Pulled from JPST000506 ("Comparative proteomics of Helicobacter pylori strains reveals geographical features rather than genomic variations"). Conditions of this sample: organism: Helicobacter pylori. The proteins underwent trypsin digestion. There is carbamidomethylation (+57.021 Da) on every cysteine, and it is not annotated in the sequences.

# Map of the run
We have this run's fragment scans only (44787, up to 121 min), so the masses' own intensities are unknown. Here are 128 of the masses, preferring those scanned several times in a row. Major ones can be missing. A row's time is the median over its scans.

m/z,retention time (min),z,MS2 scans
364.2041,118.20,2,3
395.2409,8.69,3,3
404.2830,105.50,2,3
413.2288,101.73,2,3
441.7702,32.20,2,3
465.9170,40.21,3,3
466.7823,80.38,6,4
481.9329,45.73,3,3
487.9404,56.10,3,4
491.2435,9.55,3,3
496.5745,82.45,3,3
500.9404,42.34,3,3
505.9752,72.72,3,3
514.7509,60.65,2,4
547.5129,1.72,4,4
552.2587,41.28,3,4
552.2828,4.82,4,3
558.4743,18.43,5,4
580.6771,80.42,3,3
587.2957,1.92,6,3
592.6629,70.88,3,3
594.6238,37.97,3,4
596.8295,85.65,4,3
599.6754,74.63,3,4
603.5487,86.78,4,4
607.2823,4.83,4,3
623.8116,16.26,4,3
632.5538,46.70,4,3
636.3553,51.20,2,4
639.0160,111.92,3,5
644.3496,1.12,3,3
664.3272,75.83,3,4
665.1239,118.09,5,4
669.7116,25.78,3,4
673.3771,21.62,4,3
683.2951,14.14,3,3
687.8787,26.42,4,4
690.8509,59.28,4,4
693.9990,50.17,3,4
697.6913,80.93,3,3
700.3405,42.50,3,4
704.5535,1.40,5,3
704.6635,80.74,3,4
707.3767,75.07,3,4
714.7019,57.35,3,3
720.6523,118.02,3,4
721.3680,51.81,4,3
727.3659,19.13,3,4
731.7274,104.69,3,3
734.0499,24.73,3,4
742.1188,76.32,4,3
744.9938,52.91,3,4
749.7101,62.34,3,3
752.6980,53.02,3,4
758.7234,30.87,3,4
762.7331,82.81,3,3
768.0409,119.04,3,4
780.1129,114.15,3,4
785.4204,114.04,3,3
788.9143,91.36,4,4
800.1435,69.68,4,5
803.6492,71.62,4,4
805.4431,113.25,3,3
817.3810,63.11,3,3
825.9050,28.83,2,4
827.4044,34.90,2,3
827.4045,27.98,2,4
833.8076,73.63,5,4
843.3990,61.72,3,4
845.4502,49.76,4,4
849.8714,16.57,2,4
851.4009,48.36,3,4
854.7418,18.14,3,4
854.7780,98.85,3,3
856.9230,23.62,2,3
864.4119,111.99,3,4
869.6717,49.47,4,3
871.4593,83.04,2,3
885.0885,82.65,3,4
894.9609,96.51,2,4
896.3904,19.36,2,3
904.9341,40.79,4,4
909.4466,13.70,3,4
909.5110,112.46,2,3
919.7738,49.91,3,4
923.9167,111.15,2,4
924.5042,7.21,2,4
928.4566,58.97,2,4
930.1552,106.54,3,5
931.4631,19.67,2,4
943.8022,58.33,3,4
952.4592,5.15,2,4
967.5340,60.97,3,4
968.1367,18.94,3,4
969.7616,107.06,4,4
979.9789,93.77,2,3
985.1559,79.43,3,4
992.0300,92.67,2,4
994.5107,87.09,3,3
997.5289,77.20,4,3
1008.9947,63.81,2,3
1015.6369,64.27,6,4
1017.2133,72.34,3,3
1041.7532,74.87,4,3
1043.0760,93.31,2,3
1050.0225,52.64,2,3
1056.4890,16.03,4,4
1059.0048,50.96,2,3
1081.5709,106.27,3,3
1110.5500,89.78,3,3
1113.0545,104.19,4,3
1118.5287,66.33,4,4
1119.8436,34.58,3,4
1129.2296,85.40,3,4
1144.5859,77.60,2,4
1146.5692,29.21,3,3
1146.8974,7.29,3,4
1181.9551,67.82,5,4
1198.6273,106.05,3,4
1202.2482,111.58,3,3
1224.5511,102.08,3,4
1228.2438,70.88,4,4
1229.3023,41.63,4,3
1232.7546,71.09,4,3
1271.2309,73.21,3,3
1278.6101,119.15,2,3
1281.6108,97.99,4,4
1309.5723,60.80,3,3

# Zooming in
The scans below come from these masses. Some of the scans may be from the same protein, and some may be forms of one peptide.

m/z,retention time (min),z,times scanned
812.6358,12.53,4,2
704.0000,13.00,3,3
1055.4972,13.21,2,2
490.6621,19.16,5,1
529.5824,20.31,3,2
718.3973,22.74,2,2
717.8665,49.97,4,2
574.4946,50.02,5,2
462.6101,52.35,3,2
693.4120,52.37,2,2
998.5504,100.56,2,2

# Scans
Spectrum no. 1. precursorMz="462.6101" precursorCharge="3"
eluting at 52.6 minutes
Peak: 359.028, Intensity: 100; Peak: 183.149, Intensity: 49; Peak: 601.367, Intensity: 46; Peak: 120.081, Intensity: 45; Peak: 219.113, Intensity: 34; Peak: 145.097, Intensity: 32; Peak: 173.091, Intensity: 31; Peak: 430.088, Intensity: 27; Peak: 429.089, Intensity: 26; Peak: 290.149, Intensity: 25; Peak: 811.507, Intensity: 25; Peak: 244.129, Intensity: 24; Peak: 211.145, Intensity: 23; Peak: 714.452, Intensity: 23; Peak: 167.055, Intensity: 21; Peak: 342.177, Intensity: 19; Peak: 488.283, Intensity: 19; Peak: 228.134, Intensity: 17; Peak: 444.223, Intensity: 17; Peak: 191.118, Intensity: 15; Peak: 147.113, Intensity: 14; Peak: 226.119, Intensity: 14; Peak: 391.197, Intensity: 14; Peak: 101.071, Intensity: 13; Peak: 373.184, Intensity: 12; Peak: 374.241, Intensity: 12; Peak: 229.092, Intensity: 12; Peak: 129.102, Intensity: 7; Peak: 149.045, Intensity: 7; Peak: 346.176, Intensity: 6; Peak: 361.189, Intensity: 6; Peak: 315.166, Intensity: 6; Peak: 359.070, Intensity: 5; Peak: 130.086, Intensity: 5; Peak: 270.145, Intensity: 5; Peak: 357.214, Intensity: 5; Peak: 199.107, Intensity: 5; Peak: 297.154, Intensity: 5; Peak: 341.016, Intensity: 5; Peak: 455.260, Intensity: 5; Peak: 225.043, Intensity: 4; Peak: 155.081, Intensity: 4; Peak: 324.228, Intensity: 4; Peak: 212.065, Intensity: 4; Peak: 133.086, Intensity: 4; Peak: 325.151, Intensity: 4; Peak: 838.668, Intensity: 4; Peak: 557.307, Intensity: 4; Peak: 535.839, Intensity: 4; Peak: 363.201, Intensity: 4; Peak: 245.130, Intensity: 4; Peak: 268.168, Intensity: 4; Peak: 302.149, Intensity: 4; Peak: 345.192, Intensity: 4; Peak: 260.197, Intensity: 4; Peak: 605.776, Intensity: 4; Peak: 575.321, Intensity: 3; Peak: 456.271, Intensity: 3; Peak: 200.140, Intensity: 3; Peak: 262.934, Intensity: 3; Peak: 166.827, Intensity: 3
Fragment ions:
147.11	y1
260.20	y2
374.24	y3
488.28	y4
601.37	y5
714.45	y6
811.51	y7
173.09	b2
244.13	b3
391.20	b4
575.32	b6
129.10	y1-H2O
130.09	y1-NH3
357.21	y3-NH3
155.08	b2-H2O
226.12	b3-H2O
373.18	b4-H2O
444.22	b5-H2O
557.31	b6-H2O
145.10	a2
363.20	a4
183.15	int LP-CO
191.12	int AF-CO
200.14	int IN-CO
211.15	int LP
219.11	int AF
228.13	int IN
229.09	int NN
290.15	int AAF
324.23	int LPI
342.18	int INN
361.19	int AAFA
455.26	int IINN
120.08	immonium F
Sequences that fit: {"TAAFALPIINNLK": 0.99}

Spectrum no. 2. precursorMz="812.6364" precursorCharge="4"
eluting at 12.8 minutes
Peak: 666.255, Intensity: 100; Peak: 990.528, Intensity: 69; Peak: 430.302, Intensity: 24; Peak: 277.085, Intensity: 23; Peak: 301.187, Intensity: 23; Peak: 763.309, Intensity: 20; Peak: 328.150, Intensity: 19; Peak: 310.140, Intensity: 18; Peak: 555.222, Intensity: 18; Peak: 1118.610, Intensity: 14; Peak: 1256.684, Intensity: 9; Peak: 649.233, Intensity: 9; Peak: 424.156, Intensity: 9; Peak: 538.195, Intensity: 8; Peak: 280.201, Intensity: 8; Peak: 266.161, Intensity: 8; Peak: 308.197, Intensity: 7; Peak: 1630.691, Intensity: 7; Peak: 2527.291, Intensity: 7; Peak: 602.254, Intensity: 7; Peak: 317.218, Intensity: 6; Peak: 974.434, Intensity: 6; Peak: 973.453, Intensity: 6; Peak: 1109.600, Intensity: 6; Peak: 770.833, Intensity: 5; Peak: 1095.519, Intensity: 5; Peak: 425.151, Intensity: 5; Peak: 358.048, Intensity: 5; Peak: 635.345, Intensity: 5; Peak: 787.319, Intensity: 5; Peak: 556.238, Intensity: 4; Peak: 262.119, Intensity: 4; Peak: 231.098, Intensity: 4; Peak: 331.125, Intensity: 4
Fragment ions:
317.22	y3
430.30	y4
990.53	y9
1118.61	y10
277.09	b2
424.16	b3
538.20	b4
666.26	b5
763.31	b6
973.45	b8
602.25	b5-CH4SO
649.23	b5-NH3
231.10	int TE
262.12	int FN
266.16	int HK
308.20	int PPL
310.14	int PTE-H2O
328.15	int PTE
Sequences that fit: {"M[+15.9949]EFNQPPLPTEIDDDAYHKPSFNDLGLK": 0.90}

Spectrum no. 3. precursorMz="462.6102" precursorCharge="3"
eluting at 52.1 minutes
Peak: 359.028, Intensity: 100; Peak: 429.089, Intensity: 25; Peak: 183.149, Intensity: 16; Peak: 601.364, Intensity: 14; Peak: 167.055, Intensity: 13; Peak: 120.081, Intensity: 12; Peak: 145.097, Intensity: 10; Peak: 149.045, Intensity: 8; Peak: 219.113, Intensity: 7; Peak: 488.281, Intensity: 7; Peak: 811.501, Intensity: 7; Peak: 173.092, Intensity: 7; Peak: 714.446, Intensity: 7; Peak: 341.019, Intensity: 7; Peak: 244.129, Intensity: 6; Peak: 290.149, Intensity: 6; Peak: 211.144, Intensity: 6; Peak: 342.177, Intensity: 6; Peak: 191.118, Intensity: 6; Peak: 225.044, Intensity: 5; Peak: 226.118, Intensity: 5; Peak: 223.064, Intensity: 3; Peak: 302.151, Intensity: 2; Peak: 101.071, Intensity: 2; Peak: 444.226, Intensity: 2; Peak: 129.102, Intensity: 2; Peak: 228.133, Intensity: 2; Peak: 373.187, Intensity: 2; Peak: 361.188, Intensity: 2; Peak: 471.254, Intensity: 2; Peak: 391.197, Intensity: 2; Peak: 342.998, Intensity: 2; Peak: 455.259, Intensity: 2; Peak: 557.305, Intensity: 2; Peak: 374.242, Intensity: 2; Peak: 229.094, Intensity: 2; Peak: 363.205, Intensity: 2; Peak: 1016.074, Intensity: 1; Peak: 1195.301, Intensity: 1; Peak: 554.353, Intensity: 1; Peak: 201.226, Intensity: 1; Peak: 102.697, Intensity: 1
The same precursor as scan 1. Recurring here: scan 1's b2, b3, b4, y3, y4, y5, y6 and y7.
Fragment ions:
374.24	y3
488.28	y4
601.36	y5
714.45	y6
811.50	y7
173.09	b2
244.13	b3
391.20	b4
129.10	y1-H2O
471.25	y4-NH3
226.12	b3-H2O
373.19	b4-H2O
444.23	b5-H2O
557.31	b6-H2O
145.10	a2
290.15	int AAF
342.18	int INN
361.19	int AAFA
455.26	int IINN
120.08	immonium F
Sequences that fit: {"TAAFALPIINNLK": 0.99}

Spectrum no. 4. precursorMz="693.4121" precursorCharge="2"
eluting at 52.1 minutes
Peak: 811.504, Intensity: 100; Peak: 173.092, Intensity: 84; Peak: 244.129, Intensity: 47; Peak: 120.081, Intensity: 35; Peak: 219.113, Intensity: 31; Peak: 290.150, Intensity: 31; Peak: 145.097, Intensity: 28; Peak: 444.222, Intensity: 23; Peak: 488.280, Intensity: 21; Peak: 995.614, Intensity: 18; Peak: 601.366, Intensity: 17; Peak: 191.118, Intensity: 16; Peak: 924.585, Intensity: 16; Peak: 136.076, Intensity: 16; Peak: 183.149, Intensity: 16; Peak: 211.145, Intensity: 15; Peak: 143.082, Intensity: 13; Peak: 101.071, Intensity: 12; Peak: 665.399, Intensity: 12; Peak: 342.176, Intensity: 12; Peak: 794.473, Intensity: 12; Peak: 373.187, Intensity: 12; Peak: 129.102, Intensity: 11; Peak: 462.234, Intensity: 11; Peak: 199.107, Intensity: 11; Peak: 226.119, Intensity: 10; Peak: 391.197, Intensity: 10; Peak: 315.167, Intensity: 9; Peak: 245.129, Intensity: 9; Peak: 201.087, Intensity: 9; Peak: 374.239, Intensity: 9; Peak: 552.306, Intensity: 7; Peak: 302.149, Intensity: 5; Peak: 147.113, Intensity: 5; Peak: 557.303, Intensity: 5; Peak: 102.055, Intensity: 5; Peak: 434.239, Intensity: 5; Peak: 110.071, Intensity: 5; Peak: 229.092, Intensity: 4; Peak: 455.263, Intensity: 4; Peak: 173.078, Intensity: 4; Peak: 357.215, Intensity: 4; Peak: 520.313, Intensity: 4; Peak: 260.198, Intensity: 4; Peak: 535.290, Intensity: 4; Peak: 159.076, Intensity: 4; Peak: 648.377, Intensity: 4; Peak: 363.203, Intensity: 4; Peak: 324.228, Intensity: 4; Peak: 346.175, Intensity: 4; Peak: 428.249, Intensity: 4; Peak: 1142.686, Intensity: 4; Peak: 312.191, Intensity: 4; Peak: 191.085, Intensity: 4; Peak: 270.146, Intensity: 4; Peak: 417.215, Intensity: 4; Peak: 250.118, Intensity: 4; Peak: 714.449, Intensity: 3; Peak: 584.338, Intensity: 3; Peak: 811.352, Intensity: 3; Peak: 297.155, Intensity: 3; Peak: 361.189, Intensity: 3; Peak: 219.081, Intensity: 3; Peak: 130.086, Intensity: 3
Same neutral mass as scan 3, in a different charge state and at about the same time. Recurring here: scan 3's b2, b3, b4, y3, y4, y5, y6 and y7.
Fragment ions:
147.11	y1
260.20	y2
374.24	y3
488.28	y4
601.37	y5
714.45	y6
811.50	y7
924.59	y8
995.61	y9
1142.69	y10
173.09	b2
244.13	b3
391.20	b4
462.23	b5
129.10	y1-H2O
130.09	y1-NH3
357.22	y3-NH3
584.34	y5-NH3
794.47	y7-NH3
226.12	b3-H2O
373.19	b4-H2O
444.22	b5-H2O
557.30	b6-H2O
145.10	a2
363.20	a4
434.24	a5
143.08	int AA
183.15	int LP-CO
191.12	int AF-CO
211.15	int LP
219.11	int AF
229.09	int NN
290.15	int AAF
324.23	int LPI
342.18	int INN
361.19	int AAFA
455.26	int IINN
665.40	int PIINNL
120.08	immonium F
Sequences that fit: {"TAAFALPIINNLK": 0.99}

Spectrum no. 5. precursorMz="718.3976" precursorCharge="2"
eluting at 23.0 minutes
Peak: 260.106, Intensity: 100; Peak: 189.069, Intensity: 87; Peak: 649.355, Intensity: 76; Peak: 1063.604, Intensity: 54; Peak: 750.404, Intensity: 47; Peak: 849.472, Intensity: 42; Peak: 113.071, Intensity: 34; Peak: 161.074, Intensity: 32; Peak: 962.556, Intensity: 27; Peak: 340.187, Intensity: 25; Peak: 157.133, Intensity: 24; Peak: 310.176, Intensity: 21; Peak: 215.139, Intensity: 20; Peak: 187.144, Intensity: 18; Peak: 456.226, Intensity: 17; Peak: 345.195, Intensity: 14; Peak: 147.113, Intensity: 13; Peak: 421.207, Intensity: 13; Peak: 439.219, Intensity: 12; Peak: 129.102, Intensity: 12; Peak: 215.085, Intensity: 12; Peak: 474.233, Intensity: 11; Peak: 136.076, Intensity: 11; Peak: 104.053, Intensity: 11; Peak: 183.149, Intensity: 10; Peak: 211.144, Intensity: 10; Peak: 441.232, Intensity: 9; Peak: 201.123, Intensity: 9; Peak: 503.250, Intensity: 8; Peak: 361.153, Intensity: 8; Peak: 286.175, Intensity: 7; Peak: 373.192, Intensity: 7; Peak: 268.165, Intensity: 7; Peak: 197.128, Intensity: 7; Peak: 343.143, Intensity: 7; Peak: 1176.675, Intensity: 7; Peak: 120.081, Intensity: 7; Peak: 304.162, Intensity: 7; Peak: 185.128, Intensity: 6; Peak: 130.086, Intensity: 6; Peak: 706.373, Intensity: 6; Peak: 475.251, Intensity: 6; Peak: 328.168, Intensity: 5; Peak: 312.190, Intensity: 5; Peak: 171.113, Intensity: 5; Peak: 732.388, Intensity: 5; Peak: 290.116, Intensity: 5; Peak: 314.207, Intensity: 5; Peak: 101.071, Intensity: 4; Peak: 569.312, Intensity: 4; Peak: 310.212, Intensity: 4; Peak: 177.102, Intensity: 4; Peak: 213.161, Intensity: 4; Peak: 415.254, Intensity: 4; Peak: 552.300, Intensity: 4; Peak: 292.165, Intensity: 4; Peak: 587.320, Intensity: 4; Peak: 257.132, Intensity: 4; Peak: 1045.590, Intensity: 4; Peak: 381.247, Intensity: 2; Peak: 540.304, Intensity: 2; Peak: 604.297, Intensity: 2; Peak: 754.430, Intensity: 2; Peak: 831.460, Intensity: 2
Fragment ions:
147.11	y1
310.18	y2
439.22	y3
552.30	y4
649.36	y5
750.40	y6
849.47	y7
962.56	y8
1063.60	y9
1176.68	y10
189.07	b2
260.11	b3
373.19	b4
474.23	b5
587.32	b6
129.10	y1-H2O
130.09	y1-NH3
292.17	y2-H2O
421.21	y3-H2O
732.39	y6-H2O
831.46	y7-H2O
1045.59	y9-H2O
456.23	b5-H2O
569.31	b6-H2O
161.07	a2
345.20	a4
157.13	int AI-CO
183.15	int PL-CO
185.13	int AI
187.14	int IT-CO
197.13	int IT-H2O
201.12	int VT
211.14	int PL
213.16	int LV
215.14	int IT
268.17	int AIT-H2O
286.18	int AIT
312.19	int TPL
314.21	int TLV
340.19	int PLE
415.25	int TLVT
441.23	int TPLE
503.25	int PLEY
104.05	immonium M
136.08	immonium Y
Sequences that fit: {"GMAITLVTPLEYK": 0.99}

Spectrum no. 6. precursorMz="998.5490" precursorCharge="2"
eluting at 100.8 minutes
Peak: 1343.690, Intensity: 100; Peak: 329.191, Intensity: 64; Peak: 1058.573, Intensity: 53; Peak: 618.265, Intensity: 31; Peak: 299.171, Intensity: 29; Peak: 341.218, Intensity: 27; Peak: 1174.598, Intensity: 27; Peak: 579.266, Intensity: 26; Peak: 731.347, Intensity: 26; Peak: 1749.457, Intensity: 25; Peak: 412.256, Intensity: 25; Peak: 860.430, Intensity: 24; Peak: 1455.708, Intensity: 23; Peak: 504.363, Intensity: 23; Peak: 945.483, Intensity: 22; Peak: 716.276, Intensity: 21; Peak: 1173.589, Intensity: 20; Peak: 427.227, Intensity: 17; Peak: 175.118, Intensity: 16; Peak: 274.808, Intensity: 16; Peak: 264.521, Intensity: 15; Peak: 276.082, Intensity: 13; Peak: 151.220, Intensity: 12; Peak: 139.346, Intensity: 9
Fragment ions:
175.12	y1
329.19	y3
618.27	y5
731.35	y6
945.48	y8
1058.57	y9
1173.59	y10
1343.69	y12
341.22	b3
412.26	b4
299.17	int LNA
427.23	int NALQ
1174.60	y10 isotope
Sequences that fit: {"ILNALQGLDLTIICEPGR": 0.99}

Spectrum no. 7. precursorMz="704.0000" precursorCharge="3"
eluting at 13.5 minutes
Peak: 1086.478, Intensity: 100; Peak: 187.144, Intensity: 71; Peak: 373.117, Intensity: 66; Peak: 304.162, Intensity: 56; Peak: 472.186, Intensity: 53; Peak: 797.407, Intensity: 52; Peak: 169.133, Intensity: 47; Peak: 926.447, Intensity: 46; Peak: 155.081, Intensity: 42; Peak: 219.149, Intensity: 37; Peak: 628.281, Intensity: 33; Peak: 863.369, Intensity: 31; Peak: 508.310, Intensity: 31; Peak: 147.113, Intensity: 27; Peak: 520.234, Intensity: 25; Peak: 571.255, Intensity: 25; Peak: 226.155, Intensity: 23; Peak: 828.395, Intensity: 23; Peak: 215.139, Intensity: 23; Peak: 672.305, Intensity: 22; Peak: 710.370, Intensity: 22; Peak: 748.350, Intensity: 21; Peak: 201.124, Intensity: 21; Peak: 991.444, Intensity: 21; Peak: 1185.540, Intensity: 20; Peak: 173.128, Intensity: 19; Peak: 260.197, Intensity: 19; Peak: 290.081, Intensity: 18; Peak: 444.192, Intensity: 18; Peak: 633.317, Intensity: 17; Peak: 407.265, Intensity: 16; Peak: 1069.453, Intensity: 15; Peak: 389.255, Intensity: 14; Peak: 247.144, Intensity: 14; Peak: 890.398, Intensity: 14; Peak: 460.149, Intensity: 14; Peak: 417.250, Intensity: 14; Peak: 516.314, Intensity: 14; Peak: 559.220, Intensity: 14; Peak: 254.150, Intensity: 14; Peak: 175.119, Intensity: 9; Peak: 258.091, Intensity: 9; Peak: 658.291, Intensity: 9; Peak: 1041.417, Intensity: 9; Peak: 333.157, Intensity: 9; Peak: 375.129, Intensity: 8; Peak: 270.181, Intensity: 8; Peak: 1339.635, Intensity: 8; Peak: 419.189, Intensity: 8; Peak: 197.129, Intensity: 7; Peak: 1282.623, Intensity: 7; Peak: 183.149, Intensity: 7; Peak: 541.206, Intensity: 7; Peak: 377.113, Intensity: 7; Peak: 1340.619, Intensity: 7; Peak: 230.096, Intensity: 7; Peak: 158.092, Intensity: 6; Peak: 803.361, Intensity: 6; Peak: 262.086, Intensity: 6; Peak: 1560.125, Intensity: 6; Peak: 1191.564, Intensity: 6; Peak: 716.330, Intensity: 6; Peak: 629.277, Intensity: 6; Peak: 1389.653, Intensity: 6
Fragment ions:
147.11	y1
260.20	y2
407.27	y3
508.31	y4
710.37	y6
797.41	y7
926.45	y8
1086.48	y9
1185.54	y10
1282.62	y11
1339.64	y12
201.12	b2
672.31	b6
828.40	b8
389.26	y3-H2O
1069.45	y9-NH3
173.13	a2
270.18	a3
254.15	int VGP
373.12	int PCD
377.11	int CES
460.15	int SPCD
472.19	int PCDV
571.26	int PCDVV
Sequences that fit: {"ISPCDVVGPVCESSDTFLK": 0.99}

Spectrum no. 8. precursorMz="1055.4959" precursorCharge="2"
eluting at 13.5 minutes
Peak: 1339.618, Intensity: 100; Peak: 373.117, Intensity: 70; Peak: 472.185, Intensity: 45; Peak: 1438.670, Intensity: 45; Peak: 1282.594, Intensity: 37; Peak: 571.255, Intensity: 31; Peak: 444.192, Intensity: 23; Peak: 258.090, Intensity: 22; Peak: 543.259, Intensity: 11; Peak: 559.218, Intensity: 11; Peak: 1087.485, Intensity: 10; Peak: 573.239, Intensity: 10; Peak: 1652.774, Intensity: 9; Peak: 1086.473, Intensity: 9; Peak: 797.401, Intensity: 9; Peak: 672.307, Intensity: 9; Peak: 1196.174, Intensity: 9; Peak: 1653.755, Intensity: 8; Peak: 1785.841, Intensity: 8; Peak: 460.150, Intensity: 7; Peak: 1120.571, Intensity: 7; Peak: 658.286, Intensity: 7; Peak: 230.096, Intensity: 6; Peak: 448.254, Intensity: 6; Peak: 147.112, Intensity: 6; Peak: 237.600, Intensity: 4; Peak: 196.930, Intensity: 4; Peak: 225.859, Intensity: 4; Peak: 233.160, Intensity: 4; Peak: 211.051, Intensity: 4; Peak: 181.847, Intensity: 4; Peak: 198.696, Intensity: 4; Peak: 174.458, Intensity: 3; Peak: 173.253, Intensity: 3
Same neutral mass as scan 7, at another charge and at about the same time. Recurring here: that scan's b6, y1, y7, y9 and y12.
Fragment ions:
147.11	y1
797.40	y7
1086.47	y9
1282.59	y11
1339.62	y12
1438.67	y13
1652.77	y15
573.24	b5
672.31	b6
230.10	int PC-CO
258.09	int PC
373.12	int PCD
460.15	int SPCD
472.19	int PCDV
571.26	int PCDVV
1087.49	y9 isotope
Sequences that fit: {"ISPCDVVGPVCESSDTFLK": 0.90}

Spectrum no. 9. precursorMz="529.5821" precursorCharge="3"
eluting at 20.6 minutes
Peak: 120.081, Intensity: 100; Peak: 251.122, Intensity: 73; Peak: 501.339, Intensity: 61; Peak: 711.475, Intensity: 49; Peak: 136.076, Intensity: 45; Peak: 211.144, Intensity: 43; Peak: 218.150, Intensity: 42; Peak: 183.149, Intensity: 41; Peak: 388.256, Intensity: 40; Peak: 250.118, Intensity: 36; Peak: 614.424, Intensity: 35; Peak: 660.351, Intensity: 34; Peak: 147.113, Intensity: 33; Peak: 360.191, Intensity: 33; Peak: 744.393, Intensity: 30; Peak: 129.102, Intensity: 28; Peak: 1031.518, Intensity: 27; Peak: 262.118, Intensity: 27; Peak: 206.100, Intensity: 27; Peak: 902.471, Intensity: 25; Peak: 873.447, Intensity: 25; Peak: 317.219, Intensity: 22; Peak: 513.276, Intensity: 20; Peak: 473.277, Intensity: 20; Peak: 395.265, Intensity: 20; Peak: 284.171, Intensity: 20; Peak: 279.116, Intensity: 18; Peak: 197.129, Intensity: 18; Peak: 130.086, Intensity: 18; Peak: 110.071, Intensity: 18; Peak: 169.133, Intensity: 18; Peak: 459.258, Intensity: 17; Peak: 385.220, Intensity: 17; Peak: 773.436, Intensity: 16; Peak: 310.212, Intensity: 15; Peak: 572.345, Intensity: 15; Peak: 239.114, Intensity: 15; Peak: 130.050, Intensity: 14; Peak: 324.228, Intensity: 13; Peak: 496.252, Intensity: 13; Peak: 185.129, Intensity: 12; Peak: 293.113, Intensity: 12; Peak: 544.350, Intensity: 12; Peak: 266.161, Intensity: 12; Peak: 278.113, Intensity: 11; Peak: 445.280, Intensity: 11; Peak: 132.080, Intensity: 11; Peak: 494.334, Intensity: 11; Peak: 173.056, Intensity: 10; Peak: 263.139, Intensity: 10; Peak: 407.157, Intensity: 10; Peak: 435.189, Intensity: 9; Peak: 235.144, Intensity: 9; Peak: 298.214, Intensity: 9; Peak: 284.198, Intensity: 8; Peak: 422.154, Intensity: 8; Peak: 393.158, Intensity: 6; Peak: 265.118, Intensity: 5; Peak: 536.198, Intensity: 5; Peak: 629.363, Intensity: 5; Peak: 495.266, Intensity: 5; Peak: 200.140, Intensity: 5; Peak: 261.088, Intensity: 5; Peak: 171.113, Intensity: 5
Fragment ions:
147.11	y1
284.17	y2
385.22	y3
513.28	y4
660.35	y5
773.44	y6
902.47	y7
1031.52	y8
279.12	b2
393.16	b3
129.10	y1-H2O
130.09	y1-NH3
266.16	y2-H2O
495.27	y4-H2O
496.25	y4-NH3
251.12	a2
407.16	int NYE
422.15	int YEE
536.20	int NYEE
110.07	immonium H
120.08	immonium F
136.08	immonium Y
Sequences that fit: {"MFNYEELFQTHK": 0.99}
Looks chimeric with: LPVYVGDEPLLAVAK (3+, m/z 528.64): b2 211.14, y2 218.15, b3 310.21, y3 317.22, y4 388.26, b4 473.28, y5 501.34, b5 572.35, y6 614.42, b6 629.36, y7 711.48, b7 744.39

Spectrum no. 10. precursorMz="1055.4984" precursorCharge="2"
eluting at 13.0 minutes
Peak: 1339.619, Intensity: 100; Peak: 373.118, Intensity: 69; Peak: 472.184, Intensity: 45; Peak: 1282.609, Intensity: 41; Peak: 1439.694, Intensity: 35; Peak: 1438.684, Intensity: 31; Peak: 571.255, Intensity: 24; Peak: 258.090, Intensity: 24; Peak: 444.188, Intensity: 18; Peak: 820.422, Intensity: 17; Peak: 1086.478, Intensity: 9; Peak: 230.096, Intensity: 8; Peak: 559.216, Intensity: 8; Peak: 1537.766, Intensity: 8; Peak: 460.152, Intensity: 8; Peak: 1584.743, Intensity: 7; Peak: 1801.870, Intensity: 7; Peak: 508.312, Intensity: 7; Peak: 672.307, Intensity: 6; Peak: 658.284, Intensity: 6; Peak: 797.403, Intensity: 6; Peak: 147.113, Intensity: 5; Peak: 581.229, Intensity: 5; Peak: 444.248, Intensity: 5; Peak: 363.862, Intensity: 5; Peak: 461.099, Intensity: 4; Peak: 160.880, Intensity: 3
The same neutral mass as scan 7, in a different charge state. Recurring here: scan 7's b6, y1, y4, y7, y9, y11 and y12.
Fragment ions:
147.11	y1
508.31	y4
797.40	y7
1086.48	y9
1282.61	y11
1339.62	y12
1438.68	y13
1537.77	y14
672.31	b6
230.10	int PC-CO
258.09	int PC
373.12	int PCD
460.15	int SPCD
472.18	int PCDV
571.26	int PCDVV
1439.69	y13 isotope
Sequences that fit: {"ISPCDVVGPVCESSDTFLK": 0.90}

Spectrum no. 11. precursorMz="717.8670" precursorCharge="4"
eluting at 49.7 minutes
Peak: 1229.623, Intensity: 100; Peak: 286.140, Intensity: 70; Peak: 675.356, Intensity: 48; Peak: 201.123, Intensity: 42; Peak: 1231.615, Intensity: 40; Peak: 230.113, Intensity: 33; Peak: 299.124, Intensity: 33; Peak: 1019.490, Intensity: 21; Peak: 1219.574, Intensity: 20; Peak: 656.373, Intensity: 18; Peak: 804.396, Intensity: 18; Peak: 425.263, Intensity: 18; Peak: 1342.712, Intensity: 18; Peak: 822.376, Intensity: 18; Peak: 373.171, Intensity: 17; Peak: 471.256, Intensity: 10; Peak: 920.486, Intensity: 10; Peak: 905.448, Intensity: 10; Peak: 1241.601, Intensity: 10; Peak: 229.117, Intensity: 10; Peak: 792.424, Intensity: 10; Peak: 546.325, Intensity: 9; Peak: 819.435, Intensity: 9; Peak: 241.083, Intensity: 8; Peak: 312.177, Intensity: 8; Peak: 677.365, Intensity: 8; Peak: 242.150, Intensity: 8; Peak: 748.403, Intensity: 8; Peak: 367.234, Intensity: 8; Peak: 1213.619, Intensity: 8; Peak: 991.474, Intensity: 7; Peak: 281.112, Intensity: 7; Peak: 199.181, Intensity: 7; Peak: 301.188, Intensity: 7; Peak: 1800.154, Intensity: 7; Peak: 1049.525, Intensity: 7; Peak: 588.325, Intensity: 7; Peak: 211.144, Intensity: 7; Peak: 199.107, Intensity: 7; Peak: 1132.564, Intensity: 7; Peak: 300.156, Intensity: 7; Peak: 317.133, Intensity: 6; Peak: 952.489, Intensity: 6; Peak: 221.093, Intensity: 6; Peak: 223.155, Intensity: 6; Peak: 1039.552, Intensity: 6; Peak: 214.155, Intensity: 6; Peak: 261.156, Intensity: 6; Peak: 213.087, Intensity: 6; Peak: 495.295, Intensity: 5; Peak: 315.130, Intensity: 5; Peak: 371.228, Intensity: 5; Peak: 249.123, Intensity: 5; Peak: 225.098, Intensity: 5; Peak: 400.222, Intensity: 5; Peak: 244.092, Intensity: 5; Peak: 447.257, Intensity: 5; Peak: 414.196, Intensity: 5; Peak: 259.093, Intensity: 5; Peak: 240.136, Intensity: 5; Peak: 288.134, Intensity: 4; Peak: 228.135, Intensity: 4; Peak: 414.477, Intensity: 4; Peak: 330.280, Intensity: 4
Fragment ions:
312.18	y2
425.26	y3
588.33	y4
675.36	y5
804.40	y6
905.45	y7
1019.49	y8
1132.56	y9
1229.62	y10
1342.71	y11
286.14	b3
373.17	int DISG
Sequences that fit: {"GLDISGVSHVFNYHLPLNTESYIHR": 0.99}

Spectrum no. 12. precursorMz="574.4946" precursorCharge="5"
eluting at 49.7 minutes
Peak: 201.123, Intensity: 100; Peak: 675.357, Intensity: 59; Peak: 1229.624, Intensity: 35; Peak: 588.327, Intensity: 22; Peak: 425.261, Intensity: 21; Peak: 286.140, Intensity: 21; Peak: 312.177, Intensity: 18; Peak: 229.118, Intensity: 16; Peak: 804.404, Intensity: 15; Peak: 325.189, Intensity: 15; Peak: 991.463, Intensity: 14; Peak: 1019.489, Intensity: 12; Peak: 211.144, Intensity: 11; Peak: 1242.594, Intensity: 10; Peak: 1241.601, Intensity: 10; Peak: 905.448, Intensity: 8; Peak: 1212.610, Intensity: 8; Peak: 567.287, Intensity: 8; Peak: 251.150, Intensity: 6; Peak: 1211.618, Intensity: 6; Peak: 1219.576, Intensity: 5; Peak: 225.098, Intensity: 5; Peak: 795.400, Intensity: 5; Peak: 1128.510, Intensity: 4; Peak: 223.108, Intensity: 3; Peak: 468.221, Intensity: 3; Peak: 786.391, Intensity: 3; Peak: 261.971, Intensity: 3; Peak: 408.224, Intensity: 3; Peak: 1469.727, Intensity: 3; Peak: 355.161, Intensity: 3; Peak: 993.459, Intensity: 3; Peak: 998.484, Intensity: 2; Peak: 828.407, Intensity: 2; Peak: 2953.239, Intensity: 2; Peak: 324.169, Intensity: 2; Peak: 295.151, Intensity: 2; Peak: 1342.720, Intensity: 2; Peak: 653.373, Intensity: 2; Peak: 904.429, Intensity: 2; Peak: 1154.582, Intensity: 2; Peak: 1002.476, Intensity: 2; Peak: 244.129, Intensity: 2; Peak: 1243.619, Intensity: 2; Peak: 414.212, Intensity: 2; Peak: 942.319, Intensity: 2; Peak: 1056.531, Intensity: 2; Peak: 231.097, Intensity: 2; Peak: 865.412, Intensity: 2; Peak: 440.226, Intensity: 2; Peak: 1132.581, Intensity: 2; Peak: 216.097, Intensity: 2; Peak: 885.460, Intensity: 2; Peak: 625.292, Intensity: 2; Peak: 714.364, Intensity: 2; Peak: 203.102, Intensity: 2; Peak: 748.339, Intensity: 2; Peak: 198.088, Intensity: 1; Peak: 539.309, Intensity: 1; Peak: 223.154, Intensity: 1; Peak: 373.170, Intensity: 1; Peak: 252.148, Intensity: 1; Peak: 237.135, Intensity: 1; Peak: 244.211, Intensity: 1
The same neutral mass as scan 11, at another charge and at about the same time. Recurring here: scan 11's y4, y5, y6, y7, y8, y9, y10 and y11.
Fragment ions:
312.18	y2
425.26	y3
588.33	y4
675.36	y5
804.40	y6
905.45	y7
1019.49	y8
1132.58	y9
1229.62	y10
1342.72	y11
286.14	b3
295.15	y2-NH3
786.39	y6-H2O
1002.48	y8-NH3
1211.62	y10-H2O
1212.61	y10-NH3
1154.58	y19-H2O 2+
198.09	int NT-H2O
201.12	int IS
203.10	int TE-CO
211.14	int LP
216.10	int NT
223.15	int HL-CO
225.10	int SH
229.12	int LD
231.10	int TE
237.14	int HV
244.13	int SGV
251.15	int HL
324.17	int VSH
325.19	int PLN
373.17	int DISG
414.21	int YHL
Sequences that fit: {"GLDISGVSHVFNYHLPLNTESYIHR": 0.90}

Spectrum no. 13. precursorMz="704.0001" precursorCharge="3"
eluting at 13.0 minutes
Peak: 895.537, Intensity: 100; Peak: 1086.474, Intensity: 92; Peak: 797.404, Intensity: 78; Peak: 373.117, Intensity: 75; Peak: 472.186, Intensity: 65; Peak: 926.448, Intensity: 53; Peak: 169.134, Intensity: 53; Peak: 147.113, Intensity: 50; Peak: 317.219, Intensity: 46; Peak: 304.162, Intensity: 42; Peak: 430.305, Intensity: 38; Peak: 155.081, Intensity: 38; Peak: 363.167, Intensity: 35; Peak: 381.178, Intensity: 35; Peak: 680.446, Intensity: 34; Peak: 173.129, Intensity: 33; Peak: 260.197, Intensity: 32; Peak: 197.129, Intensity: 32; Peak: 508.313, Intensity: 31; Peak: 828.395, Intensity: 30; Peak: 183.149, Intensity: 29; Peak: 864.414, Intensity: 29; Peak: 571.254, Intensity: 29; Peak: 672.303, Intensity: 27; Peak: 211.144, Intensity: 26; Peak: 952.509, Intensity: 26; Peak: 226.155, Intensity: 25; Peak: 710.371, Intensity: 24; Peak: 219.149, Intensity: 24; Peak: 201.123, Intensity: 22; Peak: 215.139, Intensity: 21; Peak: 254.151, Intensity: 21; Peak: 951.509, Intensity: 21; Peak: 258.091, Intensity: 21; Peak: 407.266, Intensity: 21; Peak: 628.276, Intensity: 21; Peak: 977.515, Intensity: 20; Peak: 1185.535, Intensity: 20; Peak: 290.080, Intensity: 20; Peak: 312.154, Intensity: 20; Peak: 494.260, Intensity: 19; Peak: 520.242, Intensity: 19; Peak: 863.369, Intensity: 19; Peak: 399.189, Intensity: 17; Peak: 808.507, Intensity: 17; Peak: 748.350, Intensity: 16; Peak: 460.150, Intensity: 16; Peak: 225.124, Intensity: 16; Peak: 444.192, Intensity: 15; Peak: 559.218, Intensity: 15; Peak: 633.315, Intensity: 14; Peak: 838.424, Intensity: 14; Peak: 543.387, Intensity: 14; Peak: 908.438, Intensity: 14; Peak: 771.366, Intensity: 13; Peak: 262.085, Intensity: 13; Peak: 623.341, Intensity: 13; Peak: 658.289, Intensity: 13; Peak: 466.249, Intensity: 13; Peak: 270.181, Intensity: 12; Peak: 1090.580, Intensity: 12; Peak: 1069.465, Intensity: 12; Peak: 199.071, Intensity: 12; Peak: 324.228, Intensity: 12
The same precursor as scan 7. Recurring here: that scan's y2, y3, y4, y6, y7, y8, y9 and y10.
Fragment ions:
147.11	y1
260.20	y2
407.27	y3
508.31	y4
623.34	y5
710.37	y6
797.40	y7
926.45	y8
1086.47	y9
1185.54	y10
201.12	b2
672.30	b6
771.37	b7
828.40	b8
908.44	y8-H2O
173.13	a2
270.18	a3
254.15	int VGP
373.12	int PCD
460.15	int SPCD
472.19	int PCDV
571.25	int PCDVV
628.28	int PCDVVG
Sequences that fit: {"ISPCDVVGPVCESSDTFLK": 0.99}

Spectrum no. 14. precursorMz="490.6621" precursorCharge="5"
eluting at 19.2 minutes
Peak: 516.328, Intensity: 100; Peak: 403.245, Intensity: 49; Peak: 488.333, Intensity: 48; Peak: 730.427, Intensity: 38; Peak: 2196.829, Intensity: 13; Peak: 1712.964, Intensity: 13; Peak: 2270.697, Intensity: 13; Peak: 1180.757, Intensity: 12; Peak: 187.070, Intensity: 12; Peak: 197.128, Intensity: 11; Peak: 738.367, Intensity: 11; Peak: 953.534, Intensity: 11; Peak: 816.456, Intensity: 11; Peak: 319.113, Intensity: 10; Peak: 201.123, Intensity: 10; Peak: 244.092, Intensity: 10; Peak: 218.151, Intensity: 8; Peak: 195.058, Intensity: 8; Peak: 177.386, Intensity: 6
Fragment ions:
218.15	y2
403.25	b3
516.33	b4
730.43	b6
201.12	y2-NH3
953.53	y8-H2O
488.33	a4
187.07	int DA
244.09	int DAG
Sequences that fit: {"RFVIVDAGMNDFLRPSLYHAK": 0.60, "something unlisted": 0.40}

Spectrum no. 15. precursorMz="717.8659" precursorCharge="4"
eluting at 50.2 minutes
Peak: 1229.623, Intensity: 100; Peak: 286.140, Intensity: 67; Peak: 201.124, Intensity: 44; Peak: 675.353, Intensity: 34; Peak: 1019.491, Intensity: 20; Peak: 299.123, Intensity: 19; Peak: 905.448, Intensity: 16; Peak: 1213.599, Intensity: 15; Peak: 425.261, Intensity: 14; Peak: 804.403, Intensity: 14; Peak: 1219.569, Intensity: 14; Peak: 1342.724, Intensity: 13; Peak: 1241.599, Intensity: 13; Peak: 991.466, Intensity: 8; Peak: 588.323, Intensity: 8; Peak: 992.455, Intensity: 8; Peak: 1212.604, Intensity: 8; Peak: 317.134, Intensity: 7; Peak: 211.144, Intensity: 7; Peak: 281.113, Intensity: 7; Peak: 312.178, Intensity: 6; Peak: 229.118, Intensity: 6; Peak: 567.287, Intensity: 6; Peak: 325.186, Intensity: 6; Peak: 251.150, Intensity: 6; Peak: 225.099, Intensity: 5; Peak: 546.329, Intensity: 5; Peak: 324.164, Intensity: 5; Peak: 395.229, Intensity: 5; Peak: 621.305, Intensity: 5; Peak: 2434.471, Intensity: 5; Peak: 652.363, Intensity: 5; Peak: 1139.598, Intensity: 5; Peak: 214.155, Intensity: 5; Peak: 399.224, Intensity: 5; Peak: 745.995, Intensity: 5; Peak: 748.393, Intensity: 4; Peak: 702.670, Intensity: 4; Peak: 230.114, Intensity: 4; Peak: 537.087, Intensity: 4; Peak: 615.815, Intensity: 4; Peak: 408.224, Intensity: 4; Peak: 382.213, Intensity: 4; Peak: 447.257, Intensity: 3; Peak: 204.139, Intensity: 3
The same neutral mass as scan 12, in a different charge state. The peaks in common include that scan's y3, y4, y5, y6, y7, y8, y10 and y11.
Fragment ions:
312.18	y2
425.26	y3
588.32	y4
675.35	y5
804.40	y6
905.45	y7
1019.49	y8
1229.62	y10
1342.72	y11
286.14	b3
399.22	b4
1212.60	y10-NH3
1213.60	b22-H2O 2+
201.12	int IS
211.14	int LP
225.10	int SH
229.12	int LD
251.15	int HL
325.19	int PLN
Sequences that fit: {"GLDISGVSHVFNYHLPLNTESYIHR": 0.90}

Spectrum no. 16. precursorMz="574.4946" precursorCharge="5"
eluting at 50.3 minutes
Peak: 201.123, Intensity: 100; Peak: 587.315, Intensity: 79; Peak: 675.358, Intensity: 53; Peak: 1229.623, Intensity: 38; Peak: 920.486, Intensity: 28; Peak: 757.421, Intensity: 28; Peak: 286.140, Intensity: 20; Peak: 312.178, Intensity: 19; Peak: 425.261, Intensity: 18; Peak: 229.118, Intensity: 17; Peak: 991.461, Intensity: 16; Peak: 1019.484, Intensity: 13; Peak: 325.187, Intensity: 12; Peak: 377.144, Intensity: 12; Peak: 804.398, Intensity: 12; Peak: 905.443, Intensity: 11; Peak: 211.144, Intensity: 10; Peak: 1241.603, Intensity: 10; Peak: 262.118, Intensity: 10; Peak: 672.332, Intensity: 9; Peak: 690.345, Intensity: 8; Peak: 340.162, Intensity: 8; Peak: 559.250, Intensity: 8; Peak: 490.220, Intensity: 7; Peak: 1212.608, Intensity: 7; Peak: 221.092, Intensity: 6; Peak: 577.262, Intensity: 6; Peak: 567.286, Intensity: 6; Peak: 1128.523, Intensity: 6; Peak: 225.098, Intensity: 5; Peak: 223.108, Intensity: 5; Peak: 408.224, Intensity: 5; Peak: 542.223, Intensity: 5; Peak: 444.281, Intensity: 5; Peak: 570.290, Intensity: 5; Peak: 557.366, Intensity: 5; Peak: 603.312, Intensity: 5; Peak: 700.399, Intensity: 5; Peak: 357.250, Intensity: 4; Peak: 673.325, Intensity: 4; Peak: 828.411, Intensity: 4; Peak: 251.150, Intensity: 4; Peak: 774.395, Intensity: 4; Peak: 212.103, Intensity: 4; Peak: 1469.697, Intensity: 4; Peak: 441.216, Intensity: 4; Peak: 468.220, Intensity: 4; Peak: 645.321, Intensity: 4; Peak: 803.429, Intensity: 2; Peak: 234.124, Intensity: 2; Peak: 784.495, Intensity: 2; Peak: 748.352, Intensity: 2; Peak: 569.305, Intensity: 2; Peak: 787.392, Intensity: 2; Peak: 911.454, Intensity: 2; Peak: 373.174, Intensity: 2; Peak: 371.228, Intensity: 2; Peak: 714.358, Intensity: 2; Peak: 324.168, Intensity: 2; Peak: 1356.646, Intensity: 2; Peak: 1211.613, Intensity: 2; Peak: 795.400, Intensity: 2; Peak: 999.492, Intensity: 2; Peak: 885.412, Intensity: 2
The same precursor as scan 12. The peaks in common include scan 12's b3, y2, y3, y5, y6, y7, y8 and y10.
Fragment ions:
312.18	y2
425.26	y3
675.36	y5
804.40	y6
905.44	y7
1019.48	y8
1229.62	y10
286.14	b3
1211.61	y10-H2O
1212.61	y10-NH3
324.17	int VSH
325.19	int PLN
373.17	int DISG
Sequences that fit: {"GLDISGVSHVFNYHLPLNTESYIHR": 0.90}

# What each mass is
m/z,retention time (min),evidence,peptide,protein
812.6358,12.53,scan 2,M[+15.9949]EFNQPPLPTEIDDDAYHKPSFNDLGLK,a variant or close relative of rhpA
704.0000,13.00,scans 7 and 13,ISPCDVVGPVCESSDTFLK,lysA
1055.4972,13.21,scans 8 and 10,ISPCDVVGPVCESSDTFLK,lysA
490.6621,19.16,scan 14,RFVIVDAGMNDFLRPSLYHAK (uncertain),"lysA, if the peptide is right"
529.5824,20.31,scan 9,MFNYEELFQTHK,lysA
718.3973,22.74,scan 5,GMAITLVTPLEYK,rhpA
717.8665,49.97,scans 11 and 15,GLDISGVSHVFNYHLPLNTESYIHR,rhpA
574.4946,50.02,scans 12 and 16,GLDISGVSHVFNYHLPLNTESYIHR,rhpA
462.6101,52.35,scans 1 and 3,TAAFALPIINNLK,rhpA
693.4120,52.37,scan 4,TAAFALPIINNLK,rhpA
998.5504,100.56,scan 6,ILNALQGLDLTIICEPGR,lysA

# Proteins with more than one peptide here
- Scans 1, 2, 3, 4, 5, 11, 12, 15 and 16: 4 peptides of DEAD-box ATP-dependent RNA helicase RhpA (rhpA, O25029) or of its close relatives.
- Scans 6, 7, 8, 9, 10 and 13: 3 peptides of Diaminopimelate decarboxylase (lysA, B4XMC6). These scans cover residues 1-12, 245-262 and 319-337 of its 405 residues. Scan 14 may belong here too.